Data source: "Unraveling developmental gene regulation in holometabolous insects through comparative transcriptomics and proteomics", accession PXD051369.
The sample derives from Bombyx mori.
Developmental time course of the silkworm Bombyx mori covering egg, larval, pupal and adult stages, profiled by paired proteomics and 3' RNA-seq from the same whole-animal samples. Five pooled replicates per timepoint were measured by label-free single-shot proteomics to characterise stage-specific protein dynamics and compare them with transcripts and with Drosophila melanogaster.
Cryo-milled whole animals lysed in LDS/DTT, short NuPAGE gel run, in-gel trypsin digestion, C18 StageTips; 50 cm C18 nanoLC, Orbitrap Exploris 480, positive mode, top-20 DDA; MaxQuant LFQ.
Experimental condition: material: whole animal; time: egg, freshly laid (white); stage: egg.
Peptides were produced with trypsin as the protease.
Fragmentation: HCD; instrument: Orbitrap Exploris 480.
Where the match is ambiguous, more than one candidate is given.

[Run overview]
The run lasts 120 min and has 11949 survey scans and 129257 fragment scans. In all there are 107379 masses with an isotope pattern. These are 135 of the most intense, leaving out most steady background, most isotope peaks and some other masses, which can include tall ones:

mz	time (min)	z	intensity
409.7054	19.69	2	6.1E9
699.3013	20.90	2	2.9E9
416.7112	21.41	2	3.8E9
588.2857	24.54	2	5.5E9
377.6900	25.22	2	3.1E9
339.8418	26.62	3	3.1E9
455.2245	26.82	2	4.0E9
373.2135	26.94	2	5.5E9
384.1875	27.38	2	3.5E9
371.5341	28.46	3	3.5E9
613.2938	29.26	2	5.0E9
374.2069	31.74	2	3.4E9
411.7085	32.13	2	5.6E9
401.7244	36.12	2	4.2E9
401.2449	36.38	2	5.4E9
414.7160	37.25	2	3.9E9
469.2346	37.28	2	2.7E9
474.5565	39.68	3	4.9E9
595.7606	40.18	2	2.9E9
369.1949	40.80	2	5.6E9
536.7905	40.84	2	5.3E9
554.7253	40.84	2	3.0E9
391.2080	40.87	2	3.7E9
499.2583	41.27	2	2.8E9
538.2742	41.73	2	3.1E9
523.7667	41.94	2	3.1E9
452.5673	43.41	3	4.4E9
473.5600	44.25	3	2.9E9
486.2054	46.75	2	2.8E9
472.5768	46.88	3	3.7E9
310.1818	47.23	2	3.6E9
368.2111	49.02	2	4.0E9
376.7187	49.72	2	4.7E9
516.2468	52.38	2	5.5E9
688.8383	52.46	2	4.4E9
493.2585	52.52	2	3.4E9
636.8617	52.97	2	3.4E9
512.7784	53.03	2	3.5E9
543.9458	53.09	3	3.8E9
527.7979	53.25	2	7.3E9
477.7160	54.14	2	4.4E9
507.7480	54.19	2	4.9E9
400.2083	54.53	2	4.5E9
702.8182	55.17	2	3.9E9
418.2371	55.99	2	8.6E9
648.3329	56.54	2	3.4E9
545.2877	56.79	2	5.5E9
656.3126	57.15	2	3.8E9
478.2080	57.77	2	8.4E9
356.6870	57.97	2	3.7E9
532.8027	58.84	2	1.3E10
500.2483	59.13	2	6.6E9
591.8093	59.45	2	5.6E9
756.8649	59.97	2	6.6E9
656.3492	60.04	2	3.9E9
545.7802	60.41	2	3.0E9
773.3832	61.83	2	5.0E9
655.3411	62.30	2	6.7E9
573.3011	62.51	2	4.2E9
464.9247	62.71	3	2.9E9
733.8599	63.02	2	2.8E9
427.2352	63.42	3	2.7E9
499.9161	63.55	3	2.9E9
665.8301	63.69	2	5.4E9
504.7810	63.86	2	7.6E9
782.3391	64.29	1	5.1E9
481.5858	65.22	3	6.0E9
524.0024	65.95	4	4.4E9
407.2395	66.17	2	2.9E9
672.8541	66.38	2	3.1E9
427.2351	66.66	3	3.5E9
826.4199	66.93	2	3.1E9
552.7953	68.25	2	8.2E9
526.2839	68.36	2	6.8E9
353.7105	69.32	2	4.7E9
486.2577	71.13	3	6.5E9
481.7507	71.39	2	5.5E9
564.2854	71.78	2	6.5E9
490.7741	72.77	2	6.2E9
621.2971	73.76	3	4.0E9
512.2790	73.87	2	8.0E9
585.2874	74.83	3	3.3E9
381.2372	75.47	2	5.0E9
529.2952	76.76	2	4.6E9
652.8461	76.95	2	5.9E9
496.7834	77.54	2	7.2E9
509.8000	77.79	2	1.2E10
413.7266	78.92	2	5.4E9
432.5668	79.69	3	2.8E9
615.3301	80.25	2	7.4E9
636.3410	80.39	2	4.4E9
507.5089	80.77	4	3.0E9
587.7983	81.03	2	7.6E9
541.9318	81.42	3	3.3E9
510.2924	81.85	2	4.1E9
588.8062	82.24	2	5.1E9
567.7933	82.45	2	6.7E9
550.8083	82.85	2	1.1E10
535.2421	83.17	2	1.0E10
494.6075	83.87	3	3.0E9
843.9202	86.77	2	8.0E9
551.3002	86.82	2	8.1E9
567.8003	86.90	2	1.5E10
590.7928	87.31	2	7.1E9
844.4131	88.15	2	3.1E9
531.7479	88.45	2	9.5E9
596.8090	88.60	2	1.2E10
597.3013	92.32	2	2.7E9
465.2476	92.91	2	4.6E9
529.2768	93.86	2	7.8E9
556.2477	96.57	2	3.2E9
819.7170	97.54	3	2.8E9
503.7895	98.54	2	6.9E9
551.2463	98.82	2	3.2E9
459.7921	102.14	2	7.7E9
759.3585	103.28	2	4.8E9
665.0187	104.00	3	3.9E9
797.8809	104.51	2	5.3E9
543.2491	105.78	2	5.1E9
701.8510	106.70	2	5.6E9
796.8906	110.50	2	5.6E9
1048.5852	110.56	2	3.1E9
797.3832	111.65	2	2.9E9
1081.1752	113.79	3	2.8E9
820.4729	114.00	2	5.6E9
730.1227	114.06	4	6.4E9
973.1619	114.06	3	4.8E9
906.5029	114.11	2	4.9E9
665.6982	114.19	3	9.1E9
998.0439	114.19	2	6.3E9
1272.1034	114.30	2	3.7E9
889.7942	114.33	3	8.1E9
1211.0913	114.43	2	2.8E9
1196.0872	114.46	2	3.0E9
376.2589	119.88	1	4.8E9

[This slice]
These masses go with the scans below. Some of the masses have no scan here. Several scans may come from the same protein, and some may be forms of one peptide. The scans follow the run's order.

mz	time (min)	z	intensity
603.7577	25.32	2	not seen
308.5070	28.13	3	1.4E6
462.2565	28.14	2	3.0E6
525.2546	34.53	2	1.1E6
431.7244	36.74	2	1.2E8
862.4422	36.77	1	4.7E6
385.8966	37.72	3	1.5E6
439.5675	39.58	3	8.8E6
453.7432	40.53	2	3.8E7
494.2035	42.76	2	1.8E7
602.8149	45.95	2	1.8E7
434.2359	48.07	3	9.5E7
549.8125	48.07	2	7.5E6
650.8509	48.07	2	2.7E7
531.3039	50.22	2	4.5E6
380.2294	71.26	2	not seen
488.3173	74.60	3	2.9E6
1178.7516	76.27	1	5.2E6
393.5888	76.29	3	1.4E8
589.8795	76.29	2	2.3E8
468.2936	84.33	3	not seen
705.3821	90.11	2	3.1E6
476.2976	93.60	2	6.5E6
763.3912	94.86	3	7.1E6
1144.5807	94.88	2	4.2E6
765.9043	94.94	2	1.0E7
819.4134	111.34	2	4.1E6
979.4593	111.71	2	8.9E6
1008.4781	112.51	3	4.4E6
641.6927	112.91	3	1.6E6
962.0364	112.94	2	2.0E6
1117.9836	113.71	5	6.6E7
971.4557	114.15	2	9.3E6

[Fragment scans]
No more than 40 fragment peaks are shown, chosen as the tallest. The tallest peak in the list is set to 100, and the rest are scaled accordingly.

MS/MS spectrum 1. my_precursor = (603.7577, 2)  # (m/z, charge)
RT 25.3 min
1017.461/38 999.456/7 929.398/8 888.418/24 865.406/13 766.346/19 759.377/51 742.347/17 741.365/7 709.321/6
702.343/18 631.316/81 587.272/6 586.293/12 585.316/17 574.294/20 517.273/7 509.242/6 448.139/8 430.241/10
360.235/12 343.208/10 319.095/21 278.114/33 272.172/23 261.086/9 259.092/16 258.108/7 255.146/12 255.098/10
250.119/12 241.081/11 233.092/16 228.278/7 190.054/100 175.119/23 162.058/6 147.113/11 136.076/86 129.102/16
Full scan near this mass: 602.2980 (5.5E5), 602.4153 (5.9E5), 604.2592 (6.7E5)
Explained peaks: 162.058 = a1; 175.119 = y1; 190.054 = b1; 241.081 = int(EE-H2O); 255.098 = b2-CH4SO; 255.146 = y2-NH3; 258.108 = int(EQ); 259.092 = int(EE); 272.172 = y2; 319.095 = b2; 343.208 = y3; 430.241 = y4; 448.139 = b3; 517.273 = y5; 574.294 = y6; 631.316 = y7; 741.365 = y8-H2O; 742.347 = y8-NH3; 759.377 = y8; 888.418 = y9; 999.456 = y10-H2O; 1017.461 = y10
Likeliest peptide: (ac)-M(ox)EEQGGSSAPR
Probability correct: 0.99
Protein: V-SNARE coiled-coil homology domain-containing protein (101741305, A0A8R1WIA8)

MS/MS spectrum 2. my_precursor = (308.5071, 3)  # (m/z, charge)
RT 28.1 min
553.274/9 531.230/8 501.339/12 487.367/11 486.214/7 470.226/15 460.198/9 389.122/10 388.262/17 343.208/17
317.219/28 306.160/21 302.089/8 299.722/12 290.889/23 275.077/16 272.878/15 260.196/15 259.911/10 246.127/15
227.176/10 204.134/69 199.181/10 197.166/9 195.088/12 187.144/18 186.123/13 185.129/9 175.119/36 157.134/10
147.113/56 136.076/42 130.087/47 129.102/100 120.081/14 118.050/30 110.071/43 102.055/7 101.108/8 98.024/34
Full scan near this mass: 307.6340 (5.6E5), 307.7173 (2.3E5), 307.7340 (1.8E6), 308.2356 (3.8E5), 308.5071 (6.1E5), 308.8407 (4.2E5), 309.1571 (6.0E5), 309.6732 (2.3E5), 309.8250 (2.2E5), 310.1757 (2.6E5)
Explained peaks: 101.108 = immonium K; 110.071 = immonium H; 129.102 = y1-H2O; 130.087 = y1-NH3; 147.113 = y1; 186.123 = y2-H2O; 204.134 = y2; 317.219 = y3; 501.339 = y5
Likeliest peptide: NNGHIALGK
Probability correct: 0.99
Protein: glutathione transferase (GST sigma, Q5CCJ4)

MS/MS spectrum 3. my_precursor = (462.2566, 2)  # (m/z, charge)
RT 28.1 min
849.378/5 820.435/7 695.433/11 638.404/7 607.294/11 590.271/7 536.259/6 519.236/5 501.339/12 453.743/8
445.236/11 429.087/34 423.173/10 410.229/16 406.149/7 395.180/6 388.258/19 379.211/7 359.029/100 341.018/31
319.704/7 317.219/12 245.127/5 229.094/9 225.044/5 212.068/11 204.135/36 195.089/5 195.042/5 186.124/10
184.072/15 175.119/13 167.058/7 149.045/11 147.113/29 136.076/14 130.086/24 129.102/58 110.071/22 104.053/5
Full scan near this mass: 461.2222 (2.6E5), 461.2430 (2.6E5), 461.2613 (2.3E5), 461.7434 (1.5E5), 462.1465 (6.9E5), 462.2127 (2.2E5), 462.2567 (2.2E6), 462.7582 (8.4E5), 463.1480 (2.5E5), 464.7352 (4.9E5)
The same neutral mass as scan 2, in a different charge state and at about the same time. The peaks in common include scan 2's y1, y2, y3 and y5.
Explained peaks: 110.071 = immonium H; 129.102 = y1-H2O; 130.086 = y1-NH3; 147.113 = y1; 186.124 = y2-H2O; 195.089 = int(GH); 204.135 = y2; 212.068 = b2-NH3; 229.094 = b2; 317.219 = y3; 319.704 = y6^2; 379.211 = int(GHIA); 388.258 = y4; 395.180 = a4; 406.149 = b4-NH3; 423.173 = b4; 453.743 = precursor-NH3^2; 501.339 = y5; 519.236 = b5-NH3; 536.259 = b5; 590.271 = b6-NH3; 607.294 = b6; 638.404 = y6
Likeliest peptide: NNGHIALGK
Probability correct: 0.99
Protein: glutathione transferase (GST sigma, Q5CCJ4)

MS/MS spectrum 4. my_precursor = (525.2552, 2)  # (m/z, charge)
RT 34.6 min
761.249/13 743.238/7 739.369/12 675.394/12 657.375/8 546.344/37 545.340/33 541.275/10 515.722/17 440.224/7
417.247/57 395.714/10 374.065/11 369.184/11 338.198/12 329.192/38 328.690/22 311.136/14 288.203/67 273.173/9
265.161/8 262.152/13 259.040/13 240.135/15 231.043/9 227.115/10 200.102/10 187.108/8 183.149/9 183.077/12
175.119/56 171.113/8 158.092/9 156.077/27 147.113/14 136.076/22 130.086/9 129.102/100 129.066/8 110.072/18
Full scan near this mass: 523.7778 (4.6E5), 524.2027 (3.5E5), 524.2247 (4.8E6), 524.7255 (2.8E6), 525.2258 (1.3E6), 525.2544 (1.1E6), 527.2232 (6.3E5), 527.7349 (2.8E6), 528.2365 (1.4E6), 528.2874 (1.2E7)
Explained peaks: 110.072 = immonium H; 156.077 = y1; 183.077 = b2; 227.115 = y2; 311.136 = b3; 369.184 = y4; 440.224 = y5; 541.275 = y6; 739.369 = y8
Likeliest peptide: (pyro)-QAQPTTAAAAH
Probability correct: 0.99
Protein: ATP synthase subunit d, mitochondrial (100101181, Q1HPP3)

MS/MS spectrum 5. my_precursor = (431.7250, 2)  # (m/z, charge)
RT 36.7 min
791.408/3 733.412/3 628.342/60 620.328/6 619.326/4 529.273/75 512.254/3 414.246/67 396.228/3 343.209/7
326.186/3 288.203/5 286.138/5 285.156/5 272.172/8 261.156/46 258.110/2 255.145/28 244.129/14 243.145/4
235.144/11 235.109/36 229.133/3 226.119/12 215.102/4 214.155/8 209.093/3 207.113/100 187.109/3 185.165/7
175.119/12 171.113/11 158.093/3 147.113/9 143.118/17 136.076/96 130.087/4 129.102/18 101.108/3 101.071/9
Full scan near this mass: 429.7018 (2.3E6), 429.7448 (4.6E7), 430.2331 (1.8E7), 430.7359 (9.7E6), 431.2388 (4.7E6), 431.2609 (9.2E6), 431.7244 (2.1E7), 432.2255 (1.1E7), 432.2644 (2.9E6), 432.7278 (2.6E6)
Explained peaks: 136.076 = immonium Y; 158.093 = y1-NH3; 175.119 = y1; 187.109 = int(VD-CO); 207.113 = a2; 215.102 = int(VD); 235.109 = b2; 255.145 = y2-NH3; 258.110 = int(DAA); 272.172 = y2; 286.138 = int(VDA); 326.186 = y3-NH3; 343.209 = y3; 414.246 = y4; 529.273 = y5; 628.342 = y6; 791.408 = y7
Likeliest peptide: AYVDAAPR
Probability correct: 0.99
Protein: glutathione transferase (GST sigma, Q5CCJ4)

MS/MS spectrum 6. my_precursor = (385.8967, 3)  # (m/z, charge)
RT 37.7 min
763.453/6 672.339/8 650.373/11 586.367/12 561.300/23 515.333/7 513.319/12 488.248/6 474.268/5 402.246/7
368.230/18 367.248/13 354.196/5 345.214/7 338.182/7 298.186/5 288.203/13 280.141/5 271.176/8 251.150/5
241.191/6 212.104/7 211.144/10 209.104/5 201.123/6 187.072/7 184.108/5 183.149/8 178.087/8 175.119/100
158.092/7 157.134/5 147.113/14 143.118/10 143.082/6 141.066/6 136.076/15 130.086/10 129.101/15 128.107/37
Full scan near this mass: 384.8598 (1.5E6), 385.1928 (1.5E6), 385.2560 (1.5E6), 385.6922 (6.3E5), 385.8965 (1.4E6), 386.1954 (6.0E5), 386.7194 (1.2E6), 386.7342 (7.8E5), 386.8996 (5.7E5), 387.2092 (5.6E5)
Explained peaks: 157.134 = a2; 158.092 = y1-NH3; 175.119 = y1; 271.176 = y2-NH3; 280.141 = int(AAH); 288.203 = y2; 513.319 = y4; 650.373 = y5; 763.453 = y6
Likeliest peptide: IAAHLHPQIR
Probability correct: 0.90
Protein: N-terminal kinase-like protein (101736470, A0A8R1WER7)

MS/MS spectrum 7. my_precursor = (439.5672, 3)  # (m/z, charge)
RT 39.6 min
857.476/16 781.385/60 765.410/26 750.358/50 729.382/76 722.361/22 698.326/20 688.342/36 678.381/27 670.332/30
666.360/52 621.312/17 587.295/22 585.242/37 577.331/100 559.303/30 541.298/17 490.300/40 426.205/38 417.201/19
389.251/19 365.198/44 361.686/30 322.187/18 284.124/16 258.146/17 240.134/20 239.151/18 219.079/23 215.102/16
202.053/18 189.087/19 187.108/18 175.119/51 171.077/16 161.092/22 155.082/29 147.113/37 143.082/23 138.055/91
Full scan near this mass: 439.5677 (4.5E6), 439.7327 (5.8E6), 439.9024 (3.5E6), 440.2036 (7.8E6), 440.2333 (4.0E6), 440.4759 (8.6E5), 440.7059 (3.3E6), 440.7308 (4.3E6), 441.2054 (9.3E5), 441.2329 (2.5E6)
Explained peaks: 147.113 = y1; 155.082 = b2-CH4SO; 219.079 = b2; 258.146 = y2-NH3; 365.198 = y6^2; 541.298 = y9-NH3^2; 729.382 = y6; 857.476 = y7
Likeliest peptide: AM(ox)LQKPDLEQK
Probability correct: 0.90
Protein: glutathione transferase (GST sigma, Q5CCJ4)

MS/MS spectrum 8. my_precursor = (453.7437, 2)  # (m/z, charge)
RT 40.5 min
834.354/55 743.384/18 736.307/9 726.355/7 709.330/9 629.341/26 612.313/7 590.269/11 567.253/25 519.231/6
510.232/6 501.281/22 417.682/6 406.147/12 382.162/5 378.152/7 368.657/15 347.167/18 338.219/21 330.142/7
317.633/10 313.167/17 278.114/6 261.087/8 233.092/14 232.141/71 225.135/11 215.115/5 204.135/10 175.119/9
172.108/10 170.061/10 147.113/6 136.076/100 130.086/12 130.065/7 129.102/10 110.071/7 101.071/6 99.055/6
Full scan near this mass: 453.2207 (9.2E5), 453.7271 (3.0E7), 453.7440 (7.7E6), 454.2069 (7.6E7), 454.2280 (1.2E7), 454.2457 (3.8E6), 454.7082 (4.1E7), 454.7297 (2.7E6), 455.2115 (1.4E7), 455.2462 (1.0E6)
Explained peaks: 110.071 = immonium H; 129.102 = y1-H2O; 130.086 = y1-NH3; 147.113 = y1; 204.135 = y2; 378.152 = a4; 406.147 = b4; 519.231 = b5; 590.269 = b6
Likeliest peptide: N(-nh3)NGHIALGK
Probability correct: 0.20
Close rivals: NN(-nh3)GHIALGK [0.20]
The peaks do not settle the modification site.
Protein: glutathione transferase (GST sigma, Q5CCJ4), if the peptide is right

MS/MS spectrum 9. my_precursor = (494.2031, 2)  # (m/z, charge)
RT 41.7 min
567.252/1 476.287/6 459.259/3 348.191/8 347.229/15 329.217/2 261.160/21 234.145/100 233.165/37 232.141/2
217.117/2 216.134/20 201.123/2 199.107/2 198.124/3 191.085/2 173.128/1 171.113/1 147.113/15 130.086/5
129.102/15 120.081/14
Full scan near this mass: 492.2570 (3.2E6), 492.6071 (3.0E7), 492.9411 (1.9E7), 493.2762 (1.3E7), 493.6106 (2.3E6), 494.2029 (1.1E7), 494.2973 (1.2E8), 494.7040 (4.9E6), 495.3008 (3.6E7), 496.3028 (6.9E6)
Explained peaks: no assignments
Likeliest peptide: no peptide assigned

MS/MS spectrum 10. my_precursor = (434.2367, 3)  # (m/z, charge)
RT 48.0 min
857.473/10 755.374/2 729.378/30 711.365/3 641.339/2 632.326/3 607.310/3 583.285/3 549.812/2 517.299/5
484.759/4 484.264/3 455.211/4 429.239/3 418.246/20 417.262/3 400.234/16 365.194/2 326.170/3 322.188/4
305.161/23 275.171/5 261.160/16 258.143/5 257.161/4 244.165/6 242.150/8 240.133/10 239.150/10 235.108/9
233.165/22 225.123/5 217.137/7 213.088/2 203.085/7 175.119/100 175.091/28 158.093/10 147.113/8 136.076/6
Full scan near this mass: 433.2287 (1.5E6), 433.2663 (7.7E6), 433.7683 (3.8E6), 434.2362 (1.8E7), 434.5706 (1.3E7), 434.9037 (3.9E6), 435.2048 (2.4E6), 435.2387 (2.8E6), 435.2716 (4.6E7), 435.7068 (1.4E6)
Relative to scan 7, this peptide measures about 15.99 Da lighter. Recurring here: that scan's y1, y6, y6^2 and y7. Shifted by that mass: scan 7's b2 to 203.085.
Explained peaks: 147.113 = y1; 175.091 = a2; 203.085 = b2; 257.161 = y2-H2O; 258.143 = y2-NH3; 275.171 = y2; 326.170 = int(PDL); 365.194 = y6^2; 429.239 = y7^2; 455.211 = int(PDLE); 484.264 = y8-H2O^2; 484.759 = y8-NH3^2; 517.299 = y4; 549.812 = y9^2; 632.326 = y5; 711.365 = y6-H2O; 729.378 = y6; 857.473 = y7
Likeliest peptide: AMLQKPDLEQK
Probability correct: 0.99
Protein: glutathione transferase (GST sigma, Q5CCJ4)

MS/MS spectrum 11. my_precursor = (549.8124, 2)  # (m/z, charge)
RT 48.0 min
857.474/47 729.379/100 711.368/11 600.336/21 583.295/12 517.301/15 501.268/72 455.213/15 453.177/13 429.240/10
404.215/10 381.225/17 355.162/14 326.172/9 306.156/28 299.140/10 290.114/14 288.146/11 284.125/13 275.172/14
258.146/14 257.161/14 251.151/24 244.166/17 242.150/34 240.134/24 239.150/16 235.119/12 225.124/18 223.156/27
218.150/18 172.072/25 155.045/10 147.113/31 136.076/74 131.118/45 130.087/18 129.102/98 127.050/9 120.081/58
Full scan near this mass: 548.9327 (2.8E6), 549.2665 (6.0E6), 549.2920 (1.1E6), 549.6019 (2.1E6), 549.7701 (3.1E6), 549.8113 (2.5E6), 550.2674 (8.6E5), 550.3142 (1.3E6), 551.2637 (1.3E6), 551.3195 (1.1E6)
Relative to scan 10, this peptide measures about 202.08 Da lighter. The two peak together, so the shorter may have broken off the longer in the ion source. Recurring here: that scan's y1, y2, y4, y6, y7 and y7^2.
Explained peaks: 129.102 = y1-H2O; 130.087 = y1-NH3; 147.113 = y1; 225.124 = b2-NH3; 242.150 = b2; 257.161 = y2-H2O; 258.146 = y2-NH3; 275.172 = y2; 326.172 = int(PDL); 404.215 = y3; 429.240 = y7^2; 455.213 = int(PDLE); 517.301 = y4; 711.368 = y6-H2O; 729.379 = y6; 857.474 = y7
Likeliest peptide: LQKPDLEQK
Probability correct: 0.99
Protein: glutathione transferase (GST sigma, Q5CCJ4)

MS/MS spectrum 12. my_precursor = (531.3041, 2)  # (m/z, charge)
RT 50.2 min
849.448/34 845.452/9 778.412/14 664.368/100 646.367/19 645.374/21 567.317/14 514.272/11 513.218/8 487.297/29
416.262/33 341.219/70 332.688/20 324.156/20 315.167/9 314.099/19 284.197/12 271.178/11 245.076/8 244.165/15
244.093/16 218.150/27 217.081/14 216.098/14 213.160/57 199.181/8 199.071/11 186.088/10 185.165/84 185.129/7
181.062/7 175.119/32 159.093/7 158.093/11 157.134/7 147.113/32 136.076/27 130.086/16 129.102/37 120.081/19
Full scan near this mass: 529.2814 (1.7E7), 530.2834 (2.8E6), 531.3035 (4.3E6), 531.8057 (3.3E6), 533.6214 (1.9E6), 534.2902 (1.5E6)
Explained peaks: 129.102 = y1-H2O; 130.086 = y1-NH3; 147.113 = y1; 157.134 = int(LA-CO); 158.093 = int(AN-CO); 185.129 = int(LA); 185.165 = a2; 186.088 = int(AN); 213.160 = b2; 244.165 = y2; 284.197 = b3; 324.156 = int(PPE); 332.688 = y6^2; 341.219 = y3; 567.317 = y5; 664.368 = y6; 778.412 = y7; 849.448 = y8
Likeliest peptide: VLANPPEPPK
Probability correct: 0.99
Protein: ATP synthase subunit d, mitochondrial (100101181, Q1HPP3)

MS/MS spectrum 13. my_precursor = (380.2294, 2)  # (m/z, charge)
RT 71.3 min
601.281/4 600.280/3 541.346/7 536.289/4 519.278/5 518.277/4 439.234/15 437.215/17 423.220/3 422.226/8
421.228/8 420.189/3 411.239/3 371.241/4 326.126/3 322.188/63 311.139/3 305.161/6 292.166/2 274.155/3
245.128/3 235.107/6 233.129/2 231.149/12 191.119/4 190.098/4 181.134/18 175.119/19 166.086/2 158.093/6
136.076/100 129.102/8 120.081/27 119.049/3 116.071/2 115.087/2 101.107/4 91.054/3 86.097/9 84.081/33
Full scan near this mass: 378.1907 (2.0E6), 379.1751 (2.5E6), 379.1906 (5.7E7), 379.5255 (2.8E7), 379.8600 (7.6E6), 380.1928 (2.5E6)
Explained peaks: 86.097 = immonium L/I; 120.081 = immonium F; 158.093 = y1-NH3; 175.119 = y1; 191.119 = a2; 371.241 = y3; 541.346 = y5
Likeliest peptide: AFGIPVR
Probability correct: 0.90
Protein: cyclin-dependent kinase (CDK2, H6VMF4)

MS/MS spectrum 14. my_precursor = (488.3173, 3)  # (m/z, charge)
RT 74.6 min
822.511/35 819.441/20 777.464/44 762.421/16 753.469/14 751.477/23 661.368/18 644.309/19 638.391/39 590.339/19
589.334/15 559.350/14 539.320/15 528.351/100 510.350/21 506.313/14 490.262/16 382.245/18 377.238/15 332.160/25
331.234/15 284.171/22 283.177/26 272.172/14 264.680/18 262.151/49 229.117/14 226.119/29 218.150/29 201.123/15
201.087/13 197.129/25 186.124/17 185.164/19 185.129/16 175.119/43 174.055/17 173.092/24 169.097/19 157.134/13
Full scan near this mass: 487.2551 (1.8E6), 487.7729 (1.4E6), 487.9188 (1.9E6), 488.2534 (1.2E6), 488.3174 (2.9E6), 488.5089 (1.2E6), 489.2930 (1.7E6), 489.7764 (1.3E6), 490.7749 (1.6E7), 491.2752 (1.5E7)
Explained peaks: 264.680 = y4^2; 382.245 = int(PK(cam)V); 528.351 = y4; 539.320 = b5; 638.391 = b6; 751.477 = b7; 822.511 = b8
Likeliest peptide: KPIEAVLAIPK(cam)VK
Probability correct: 0.35
Protein: glutathione transferase (GST sigma, Q5CCJ4), if the peptide is right

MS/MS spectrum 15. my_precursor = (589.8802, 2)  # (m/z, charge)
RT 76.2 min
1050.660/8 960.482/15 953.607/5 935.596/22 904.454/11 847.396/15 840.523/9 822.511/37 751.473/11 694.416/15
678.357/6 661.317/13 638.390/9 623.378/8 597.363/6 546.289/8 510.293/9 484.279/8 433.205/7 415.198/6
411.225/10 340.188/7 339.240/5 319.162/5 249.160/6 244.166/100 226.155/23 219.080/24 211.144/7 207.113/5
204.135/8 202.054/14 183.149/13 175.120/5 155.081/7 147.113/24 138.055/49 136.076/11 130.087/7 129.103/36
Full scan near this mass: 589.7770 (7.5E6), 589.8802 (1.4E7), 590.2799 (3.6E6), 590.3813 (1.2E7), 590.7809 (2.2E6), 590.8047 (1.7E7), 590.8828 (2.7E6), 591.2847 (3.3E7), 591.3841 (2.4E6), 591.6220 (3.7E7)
Explained peaks: 129.103 = y1-H2O; 130.087 = y1-NH3; 147.113 = y1; 183.149 = int(PI-CO); 211.144 = int(PI); 226.155 = b2; 244.166 = y2; 339.240 = b3; 340.188 = int(PIE); 411.225 = int(PIEA); 510.293 = int(PIEAV); 623.378 = int(PIEAVL); 638.390 = b6; 751.473 = b7; 822.511 = b8; 840.523 = y8; 935.596 = b9; 953.607 = y9; 1050.660 = y10
Likeliest peptide: KPIEAVLAIPK
Probability correct: 0.99
Protein: glutathione transferase (GST sigma, Q5CCJ4)
Apparently also in the isolation window: AM(ox)LWDLNDGK (2+, m/z 589.78): 204.135 = y2; 219.080 = b2; 319.162 = y3; 433.205 = y4; 546.289 = y5; 661.317 = y6; 847.396 = y7; 960.482 = y8

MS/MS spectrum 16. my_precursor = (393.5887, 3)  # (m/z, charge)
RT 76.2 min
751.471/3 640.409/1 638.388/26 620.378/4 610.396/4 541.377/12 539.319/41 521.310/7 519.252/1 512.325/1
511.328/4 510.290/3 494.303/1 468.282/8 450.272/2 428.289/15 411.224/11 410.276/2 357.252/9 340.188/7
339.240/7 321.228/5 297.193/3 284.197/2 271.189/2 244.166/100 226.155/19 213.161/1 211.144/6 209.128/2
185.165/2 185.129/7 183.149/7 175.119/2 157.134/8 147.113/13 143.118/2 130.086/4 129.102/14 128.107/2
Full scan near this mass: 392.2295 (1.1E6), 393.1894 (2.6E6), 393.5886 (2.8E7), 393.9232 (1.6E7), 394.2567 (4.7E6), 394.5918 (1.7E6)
Same neutral mass as scan 15, in a different charge state and at about the same time. Recurring here: that scan's b2, b3, b6, b7, y1 and y2.
Explained peaks: 129.102 = y1-H2O; 130.086 = y1-NH3; 147.113 = y1; 157.134 = int(LA-CO); 183.149 = int(PI-CO); 185.129 = int(LA); 185.165 = int(VL-CO); 209.128 = b2-NH3; 211.144 = int(PI); 213.161 = int(VL); 226.155 = b2; 244.166 = y2; 271.189 = y5^2; 284.197 = int(AVL); 321.228 = b3-H2O; 339.240 = b3; 340.188 = int(PIE); 357.252 = y3; 410.276 = y4-H2O; 411.224 = int(PIEA); 428.289 = y4; 450.272 = b4-H2O; 468.282 = b4; 510.290 = int(PIEAV); 511.328 = a5; 521.310 = b5-H2O; 539.319 = b5; 541.377 = y5; 610.396 = a6; 620.378 = b6-H2O; 638.388 = b6; 751.471 = b7
Likeliest peptide: KPIEAVLAIPK
Probability correct: 0.99
Protein: glutathione transferase (GST sigma, Q5CCJ4)

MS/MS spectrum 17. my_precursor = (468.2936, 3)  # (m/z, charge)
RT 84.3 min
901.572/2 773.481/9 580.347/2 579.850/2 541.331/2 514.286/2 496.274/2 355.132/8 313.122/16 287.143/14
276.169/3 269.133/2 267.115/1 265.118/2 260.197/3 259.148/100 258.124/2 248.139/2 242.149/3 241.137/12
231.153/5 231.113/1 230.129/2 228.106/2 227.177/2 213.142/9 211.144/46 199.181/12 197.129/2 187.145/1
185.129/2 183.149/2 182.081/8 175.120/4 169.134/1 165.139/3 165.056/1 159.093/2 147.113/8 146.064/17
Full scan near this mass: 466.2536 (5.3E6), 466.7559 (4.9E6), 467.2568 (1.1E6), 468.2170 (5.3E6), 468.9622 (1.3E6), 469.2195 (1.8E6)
Explained peaks: 147.113 = y1; 187.145 = y3^2; 199.181 = a2; 227.177 = b2; 260.197 = y2; 579.850 = y10-H2O^2; 580.347 = y10-NH3^2; 773.481 = y7; 901.572 = y8
Likeliest peptide: LLQFKPTTTLIK
Probability correct: 0.90
Protein: Fatty acid binding protein (BmFABP2, Q2F5R6)

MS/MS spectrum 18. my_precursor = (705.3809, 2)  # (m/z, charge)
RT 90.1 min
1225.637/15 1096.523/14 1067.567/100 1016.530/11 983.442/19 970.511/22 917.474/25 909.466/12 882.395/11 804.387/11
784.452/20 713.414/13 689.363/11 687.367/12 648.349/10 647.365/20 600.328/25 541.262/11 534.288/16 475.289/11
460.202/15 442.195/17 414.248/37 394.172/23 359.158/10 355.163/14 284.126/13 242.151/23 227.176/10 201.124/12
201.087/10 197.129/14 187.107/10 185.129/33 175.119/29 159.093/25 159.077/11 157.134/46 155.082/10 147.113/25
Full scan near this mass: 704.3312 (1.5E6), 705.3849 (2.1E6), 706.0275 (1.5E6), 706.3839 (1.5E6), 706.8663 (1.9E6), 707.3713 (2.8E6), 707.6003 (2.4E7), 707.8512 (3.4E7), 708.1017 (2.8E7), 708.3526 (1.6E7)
Explained peaks: 155.082 = int(PG); 157.134 = a2; 159.077 = int(GT); 159.093 = immonium W; 175.119 = y1; 185.129 = b2; 201.087 = int(EA); 242.151 = b3; 284.126 = int(PGE); 355.163 = int(PGEA); 414.248 = y4; 534.288 = y10^2; 600.328 = y5; 713.414 = y6; 784.452 = y7; 970.511 = y9; 1067.567 = y10; 1225.637 = y12
Likeliest peptide: ALGTPGEALWPAAR
Probability correct: 0.99
Protein: cyclin-dependent kinase (CDK2, H6VMF4)

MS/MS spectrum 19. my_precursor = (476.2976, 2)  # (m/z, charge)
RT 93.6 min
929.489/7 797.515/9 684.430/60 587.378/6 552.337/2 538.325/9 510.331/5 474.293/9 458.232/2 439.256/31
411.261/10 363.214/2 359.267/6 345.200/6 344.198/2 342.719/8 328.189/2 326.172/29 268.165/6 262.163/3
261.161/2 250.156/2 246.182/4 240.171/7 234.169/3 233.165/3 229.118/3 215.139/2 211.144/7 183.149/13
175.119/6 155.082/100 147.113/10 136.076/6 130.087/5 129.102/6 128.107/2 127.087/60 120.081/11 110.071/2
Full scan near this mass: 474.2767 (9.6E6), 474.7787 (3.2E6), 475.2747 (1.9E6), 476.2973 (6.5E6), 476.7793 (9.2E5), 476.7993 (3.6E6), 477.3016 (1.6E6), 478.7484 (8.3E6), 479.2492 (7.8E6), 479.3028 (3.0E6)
Explained peaks: 127.087 = a2; 129.102 = y1-H2O; 130.087 = y1-NH3; 147.113 = y1; 155.082 = b2; 183.149 = int(PL-CO); 211.144 = int(PL); 229.118 = int(ID); 240.171 = a3; 246.182 = y2; 250.156 = b3-H2O; 268.165 = b3; 326.172 = int(PID); 328.189 = int(DLV); 342.719 = y6^2; 359.267 = y3; 439.256 = int(LPID); 474.293 = y4; 538.325 = int(PIDLV); 587.378 = y5; 684.430 = y6; 797.515 = y7
Likeliest peptide: GPLPIDLVK
Probability correct: 0.99
Protein: cyclin-dependent kinase (CDK2, H6VMF4)

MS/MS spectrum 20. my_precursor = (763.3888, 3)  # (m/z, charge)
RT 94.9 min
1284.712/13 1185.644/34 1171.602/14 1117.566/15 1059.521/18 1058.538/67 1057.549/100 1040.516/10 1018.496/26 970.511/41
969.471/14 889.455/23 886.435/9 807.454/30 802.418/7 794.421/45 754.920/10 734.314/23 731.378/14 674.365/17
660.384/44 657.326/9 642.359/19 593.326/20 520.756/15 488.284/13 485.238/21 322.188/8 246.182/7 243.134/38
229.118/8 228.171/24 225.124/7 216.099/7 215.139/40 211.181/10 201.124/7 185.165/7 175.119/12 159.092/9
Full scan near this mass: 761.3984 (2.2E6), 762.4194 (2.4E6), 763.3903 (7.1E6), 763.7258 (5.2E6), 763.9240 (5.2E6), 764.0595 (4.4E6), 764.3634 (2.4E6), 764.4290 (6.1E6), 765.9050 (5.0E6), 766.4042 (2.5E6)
Explained peaks: 159.092 = immonium W; 228.171 = y2-H2O; 246.182 = y2; 488.284 = y4; 657.326 = b6; 674.365 = y5; 802.418 = y6; 886.435 = b8; 889.455 = y7; 969.471 = b9-H2O; 1018.496 = y8; 1040.516 = b10-H2O; 1117.566 = y9; 1171.602 = b11
Likeliest peptide: IPYPADTQTALVESQWNQVK
Probability correct: 0.90
Protein: ATP synthase subunit d, mitochondrial (100101181, Q1HPP3)
Apparently also in the isolation window: EIVKSYFPIQFR (2+, m/z 763.92): 175.119 = y1; 243.134 = b2; 322.188 = y2; 660.384 = y5; 807.454 = y6; 970.511 = y7; 1057.549 = y8; 1185.644 = y9; 1284.712 = y10

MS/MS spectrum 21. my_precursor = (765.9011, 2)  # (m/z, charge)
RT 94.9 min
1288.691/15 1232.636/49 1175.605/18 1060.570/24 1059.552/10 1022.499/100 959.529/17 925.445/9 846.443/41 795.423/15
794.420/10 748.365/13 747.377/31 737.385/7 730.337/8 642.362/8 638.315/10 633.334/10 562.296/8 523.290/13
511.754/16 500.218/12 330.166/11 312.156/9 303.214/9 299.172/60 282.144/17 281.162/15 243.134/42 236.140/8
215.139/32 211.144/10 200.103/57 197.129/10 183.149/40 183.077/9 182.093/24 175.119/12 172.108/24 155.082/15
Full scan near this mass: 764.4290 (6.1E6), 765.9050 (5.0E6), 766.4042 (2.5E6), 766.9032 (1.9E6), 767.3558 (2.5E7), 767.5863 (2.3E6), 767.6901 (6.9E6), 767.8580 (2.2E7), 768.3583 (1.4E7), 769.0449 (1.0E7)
Explained peaks: 155.082 = int(PG); 172.108 = a2; 182.093 = b2-H2O; 183.077 = b2-NH3; 183.149 = int(PI-CO); 197.129 = int(VP); 200.103 = b2; 211.144 = int(PI); 281.162 = b3-H2O; 282.144 = b3-NH3; 299.172 = b3; 500.218 = int(PGMVD); 511.754 = y9^2; 523.290 = y4; 638.315 = y5; 737.385 = y6; 794.420 = b8; 925.445 = y8; 1022.499 = y9; 1232.636 = y11
Likeliest peptide: QAVPIPGMVDTFQK
Probability correct: 0.99
Protein: ATP synthase subunit d, mitochondrial (100101181, Q1HPP3)

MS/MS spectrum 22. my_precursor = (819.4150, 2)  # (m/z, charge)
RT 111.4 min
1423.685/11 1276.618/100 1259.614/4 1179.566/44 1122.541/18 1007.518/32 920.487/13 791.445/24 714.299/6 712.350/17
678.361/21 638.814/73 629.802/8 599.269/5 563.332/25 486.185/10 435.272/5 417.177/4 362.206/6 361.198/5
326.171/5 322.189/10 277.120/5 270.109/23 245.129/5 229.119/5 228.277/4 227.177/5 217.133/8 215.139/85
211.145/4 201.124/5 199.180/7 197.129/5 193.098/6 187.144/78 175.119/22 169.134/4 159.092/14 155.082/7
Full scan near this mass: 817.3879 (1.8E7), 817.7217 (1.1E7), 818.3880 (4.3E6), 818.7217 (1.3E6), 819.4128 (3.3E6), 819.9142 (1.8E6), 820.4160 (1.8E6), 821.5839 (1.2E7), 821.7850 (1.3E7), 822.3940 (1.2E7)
Explained peaks: 155.082 = int(PG); 175.119 = y1; 187.144 = a2; 197.129 = b2-H2O; 201.124 = int(ID-CO); 215.139 = b2; 217.133 = int(FP-CO); 229.119 = int(ID); 245.129 = int(FP); 270.109 = int(PGD); 322.189 = y2; 362.206 = b3; 417.177 = int(FPGD); 435.272 = y3; 486.185 = int(PGDSE); 563.332 = y4; 599.269 = int(PGDSEI); 629.802 = y11-H2O^2; 638.814 = y11^2; 678.361 = y5; 712.350 = y12^2; 791.445 = y6; 920.487 = y7; 1007.518 = y8; 1122.541 = y9; 1179.566 = y10; 1276.618 = y11; 1423.685 = y12
Likeliest peptide: TLFPGDSEIDQLFR
Probability correct: 0.99
Protein: cyclin-dependent kinase (CDK2, H6VMF4)

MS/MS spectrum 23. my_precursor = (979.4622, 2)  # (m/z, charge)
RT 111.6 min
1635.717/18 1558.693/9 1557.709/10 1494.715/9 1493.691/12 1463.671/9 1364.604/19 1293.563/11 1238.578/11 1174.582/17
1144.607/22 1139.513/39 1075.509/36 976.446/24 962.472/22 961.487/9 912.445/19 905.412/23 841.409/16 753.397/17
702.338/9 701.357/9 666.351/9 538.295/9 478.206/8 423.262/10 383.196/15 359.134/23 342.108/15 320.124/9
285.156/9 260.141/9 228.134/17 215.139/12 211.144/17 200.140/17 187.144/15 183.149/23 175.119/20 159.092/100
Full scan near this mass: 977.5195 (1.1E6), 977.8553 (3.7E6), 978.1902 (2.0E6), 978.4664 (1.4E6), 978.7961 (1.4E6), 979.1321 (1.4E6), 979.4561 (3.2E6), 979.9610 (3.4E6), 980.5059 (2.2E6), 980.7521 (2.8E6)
Explained peaks: 159.092 = immonium W; 187.144 = a2; 215.139 = b2; 320.124 = int(GDF); 359.134 = int(WGD); 423.262 = y3; 538.295 = y4; 701.357 = y5; 702.338 = b6-H2O; 841.409 = y7-CH4SO; 905.412 = y7; 912.445 = y8-CH4SO; 976.446 = y8; 1075.509 = y9-CH4SO; 1139.513 = y9; 1174.582 = y10-CH4SO; 1238.578 = y10; 1557.709 = y13
Likeliest peptide: LTWGDFVYAGM(ox)YDYLK
Probability correct: 0.90
Protein: glutathione transferase (GST sigma, Q5CCJ4)

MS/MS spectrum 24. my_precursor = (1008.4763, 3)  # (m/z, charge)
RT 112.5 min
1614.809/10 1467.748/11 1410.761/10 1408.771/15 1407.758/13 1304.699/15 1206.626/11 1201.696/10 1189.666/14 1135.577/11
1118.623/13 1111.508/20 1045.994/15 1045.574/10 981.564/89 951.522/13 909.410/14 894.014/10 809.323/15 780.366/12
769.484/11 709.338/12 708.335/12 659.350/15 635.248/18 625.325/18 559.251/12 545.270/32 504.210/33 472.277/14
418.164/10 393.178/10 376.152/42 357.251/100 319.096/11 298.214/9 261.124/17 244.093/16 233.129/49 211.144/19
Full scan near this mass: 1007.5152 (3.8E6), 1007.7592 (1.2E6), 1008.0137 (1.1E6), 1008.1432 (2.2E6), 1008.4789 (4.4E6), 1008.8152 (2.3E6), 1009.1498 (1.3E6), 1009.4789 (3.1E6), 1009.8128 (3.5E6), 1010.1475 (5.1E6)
Explained peaks: 211.144 = int(LP); 233.129 = int(PY-CO); 244.093 = int(DQ); 261.124 = int(PY); 298.214 = b3; 357.251 = y3; 376.152 = int(PYD); 472.277 = y4; 504.210 = int(PYDQ); 625.325 = int(PDLALD); 635.248 = int(PYDQM); 769.484 = y7; 981.564 = y9; 1045.994 = y18^2; 1111.508 = y19^2; 1118.623 = y10; 1189.666 = y11; 1304.699 = y12; 1467.748 = y13; 1614.809 = y14
Likeliest peptide: ALLPYDQMTMEDFYDAHPDLALDPIK with an M+1 precursor
Probability correct: 0.65
Close rivals: ALLPYDQ(deam)MTMEDFYDAHPDLALDPIK [0.20]
The extra dalton could be deamidation or an isotope peak.
Protein: ATP synthase subunit d, mitochondrial (100101181, Q1HPP3)

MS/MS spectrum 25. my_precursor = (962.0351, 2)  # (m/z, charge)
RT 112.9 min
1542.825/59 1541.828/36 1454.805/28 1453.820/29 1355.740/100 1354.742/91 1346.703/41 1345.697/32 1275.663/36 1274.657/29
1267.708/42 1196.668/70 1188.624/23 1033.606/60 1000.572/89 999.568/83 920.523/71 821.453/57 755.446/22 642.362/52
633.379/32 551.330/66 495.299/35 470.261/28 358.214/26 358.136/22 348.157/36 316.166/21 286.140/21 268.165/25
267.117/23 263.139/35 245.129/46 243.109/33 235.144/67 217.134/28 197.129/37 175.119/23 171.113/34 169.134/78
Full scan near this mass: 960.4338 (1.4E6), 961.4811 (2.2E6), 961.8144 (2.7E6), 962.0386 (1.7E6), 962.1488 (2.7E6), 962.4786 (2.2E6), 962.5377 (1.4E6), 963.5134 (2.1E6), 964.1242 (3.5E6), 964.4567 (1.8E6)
Explained peaks: 171.113 = b2; 175.119 = y1; 286.140 = int(GEV); 470.261 = b5; 633.379 = y5; 821.453 = y7; 920.523 = y8; 1033.606 = y9; 1196.668 = y10; 1267.708 = y11; 1354.742 = y12; 1355.740 = y12 iso1; 1453.820 = y13
Likeliest peptide: VALGEVSAYIVSTPTIFR
Probability correct: 0.75

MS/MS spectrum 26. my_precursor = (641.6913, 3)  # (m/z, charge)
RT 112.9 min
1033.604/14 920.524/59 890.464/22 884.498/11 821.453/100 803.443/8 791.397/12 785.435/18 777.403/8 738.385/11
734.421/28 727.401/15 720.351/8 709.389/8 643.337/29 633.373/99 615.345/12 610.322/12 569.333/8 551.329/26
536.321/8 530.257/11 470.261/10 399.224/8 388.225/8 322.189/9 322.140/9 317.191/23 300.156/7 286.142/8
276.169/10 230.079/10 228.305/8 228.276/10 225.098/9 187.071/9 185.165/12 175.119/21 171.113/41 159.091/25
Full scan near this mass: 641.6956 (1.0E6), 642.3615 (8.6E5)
Explained peaks: 171.113 = b2; 175.119 = y1; 187.071 = int(GE); 286.142 = int(GEV); 300.156 = int(LGE); 317.191 = y5^2; 322.140 = int(SAY); 322.189 = y2; 399.224 = int(LGEV); 470.261 = b5; 536.321 = y4; 569.333 = b6; 633.373 = y5; 709.389 = b8-H2O; 727.401 = b8; 734.421 = y6; 803.443 = y7-H2O; 821.453 = y7; 890.464 = b9; 920.524 = y8; 1033.604 = y9
Likeliest peptide: VALGEVSAYIVSTPTIFR
Probability correct: 0.75

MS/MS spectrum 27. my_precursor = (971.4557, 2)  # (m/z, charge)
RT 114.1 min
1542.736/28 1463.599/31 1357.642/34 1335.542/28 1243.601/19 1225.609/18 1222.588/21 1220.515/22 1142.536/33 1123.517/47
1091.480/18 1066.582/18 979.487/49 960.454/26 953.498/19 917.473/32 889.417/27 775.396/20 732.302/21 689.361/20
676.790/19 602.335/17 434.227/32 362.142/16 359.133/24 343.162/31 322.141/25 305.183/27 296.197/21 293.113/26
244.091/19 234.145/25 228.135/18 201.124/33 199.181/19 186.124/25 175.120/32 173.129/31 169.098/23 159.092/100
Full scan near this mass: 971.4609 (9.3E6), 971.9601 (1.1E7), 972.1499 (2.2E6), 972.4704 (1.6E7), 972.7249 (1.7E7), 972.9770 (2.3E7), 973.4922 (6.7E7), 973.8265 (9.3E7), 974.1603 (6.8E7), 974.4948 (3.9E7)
Compared with scan 23, the neutral mass is about 16.01 Da lighter. Shifted by that mass: that scan's y7 to 889.417, y8 to 960.454, y9 to 1123.517, y10 to 1222.588.
Explained peaks: 159.092 = immonium W; 359.133 = int(WGD); 889.417 = y7; 960.454 = y8; 1123.517 = y9; 1222.588 = y10
Likeliest peptide: LTWGDFVYAGMYDYLK
Probability correct: 0.90
Protein: glutathione transferase (GST sigma, Q5CCJ4)

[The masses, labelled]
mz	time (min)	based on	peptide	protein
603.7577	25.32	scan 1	(ac)-M(ox)EEQGGSSAPR	V-SNARE coiled-coil homology domain-containing protein (A0A8R1WIA8)
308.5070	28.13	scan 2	NNGHIALGK	GST sigma
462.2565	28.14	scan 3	NNGHIALGK	GST sigma
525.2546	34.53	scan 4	(pyro)-QAQPTTAAAAH	ATP synthase subunit d, mitochondrial (Q1HPP3)
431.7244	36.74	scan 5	AYVDAAPR	GST sigma
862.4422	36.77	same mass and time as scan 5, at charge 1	AYVDAAPR	GST sigma
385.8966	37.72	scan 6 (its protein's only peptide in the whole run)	IAAHLHPQIR	N-terminal kinase-like protein (A0A8R1WER7) (rests on one peptide)
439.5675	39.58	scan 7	AM(ox)LQKPDLEQK	GST sigma
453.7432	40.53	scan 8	N(-nh3)NGHIALGK (only a guess)	GST sigma, if the peptide is right
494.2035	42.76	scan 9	no label	-
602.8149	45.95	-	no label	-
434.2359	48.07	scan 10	AMLQKPDLEQK	GST sigma
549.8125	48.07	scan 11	LQKPDLEQK	GST sigma
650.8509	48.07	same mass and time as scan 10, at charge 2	AMLQKPDLEQK	GST sigma
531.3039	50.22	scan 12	VLANPPEPPK	ATP synthase subunit d, mitochondrial (Q1HPP3)
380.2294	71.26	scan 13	AFGIPVR	CDK2
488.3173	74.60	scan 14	KPIEAVLAIPK(cam)VK (only a guess)	GST sigma, if the peptide is right
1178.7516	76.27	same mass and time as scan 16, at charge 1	KPIEAVLAIPK	GST sigma
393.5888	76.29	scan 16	KPIEAVLAIPK	GST sigma
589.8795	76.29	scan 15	KPIEAVLAIPK	GST sigma
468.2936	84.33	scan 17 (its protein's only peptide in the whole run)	LLQFKPTTTLIK	BmFABP2 (rests on one peptide)
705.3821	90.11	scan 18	ALGTPGEALWPAAR	CDK2
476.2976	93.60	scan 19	GPLPIDLVK	CDK2
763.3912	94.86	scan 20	IPYPADTQTALVESQWNQVK	ATP synthase subunit d, mitochondrial (Q1HPP3)
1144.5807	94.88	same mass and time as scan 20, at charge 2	IPYPADTQTALVESQWNQVK	ATP synthase subunit d, mitochondrial (Q1HPP3)
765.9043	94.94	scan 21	QAVPIPGMVDTFQK	ATP synthase subunit d, mitochondrial (Q1HPP3)
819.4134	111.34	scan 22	TLFPGDSEIDQLFR	CDK2
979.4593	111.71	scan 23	LTWGDFVYAGM(ox)YDYLK	GST sigma
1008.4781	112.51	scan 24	ALLPYDQMTMEDFYDAHPDLALDPIK with an M+1 precursor (uncertain)	ATP synthase subunit d, mitochondrial (Q1HPP3)
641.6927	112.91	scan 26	VALGEVSAYIVSTPTIFR (uncertain)	-
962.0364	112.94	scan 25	VALGEVSAYIVSTPTIFR (uncertain)	-
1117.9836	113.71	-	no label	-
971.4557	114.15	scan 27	LTWGDFVYAGMYDYLK	GST sigma

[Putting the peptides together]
- Scans 2, 3, 5, 7, 10, 11, 15, 16, 23 and 27: 6 peptides of glutathione transferase (GST sigma, Q5CCJ4). These scans cover residues 140-175, 181-191 and 194-201 of its 204 residues. Scans 8 and 14 may belong here too.
- Scans 4, 12, 20, 21 and 24: 5 peptides of ATP synthase subunit d, mitochondrial (100101181, Q1HPP3). These scans cover residues 41-50, 58-71, 78-97, 123-148 and 169-179 of its 179 residues.
- Scans 13, 18, 19 and 22: 4 peptides of cyclin-dependent kinase (CDK2, H6VMF4). These scans cover residues 98-106, 152-158, 202-215 and 219-232 of its 302 residues.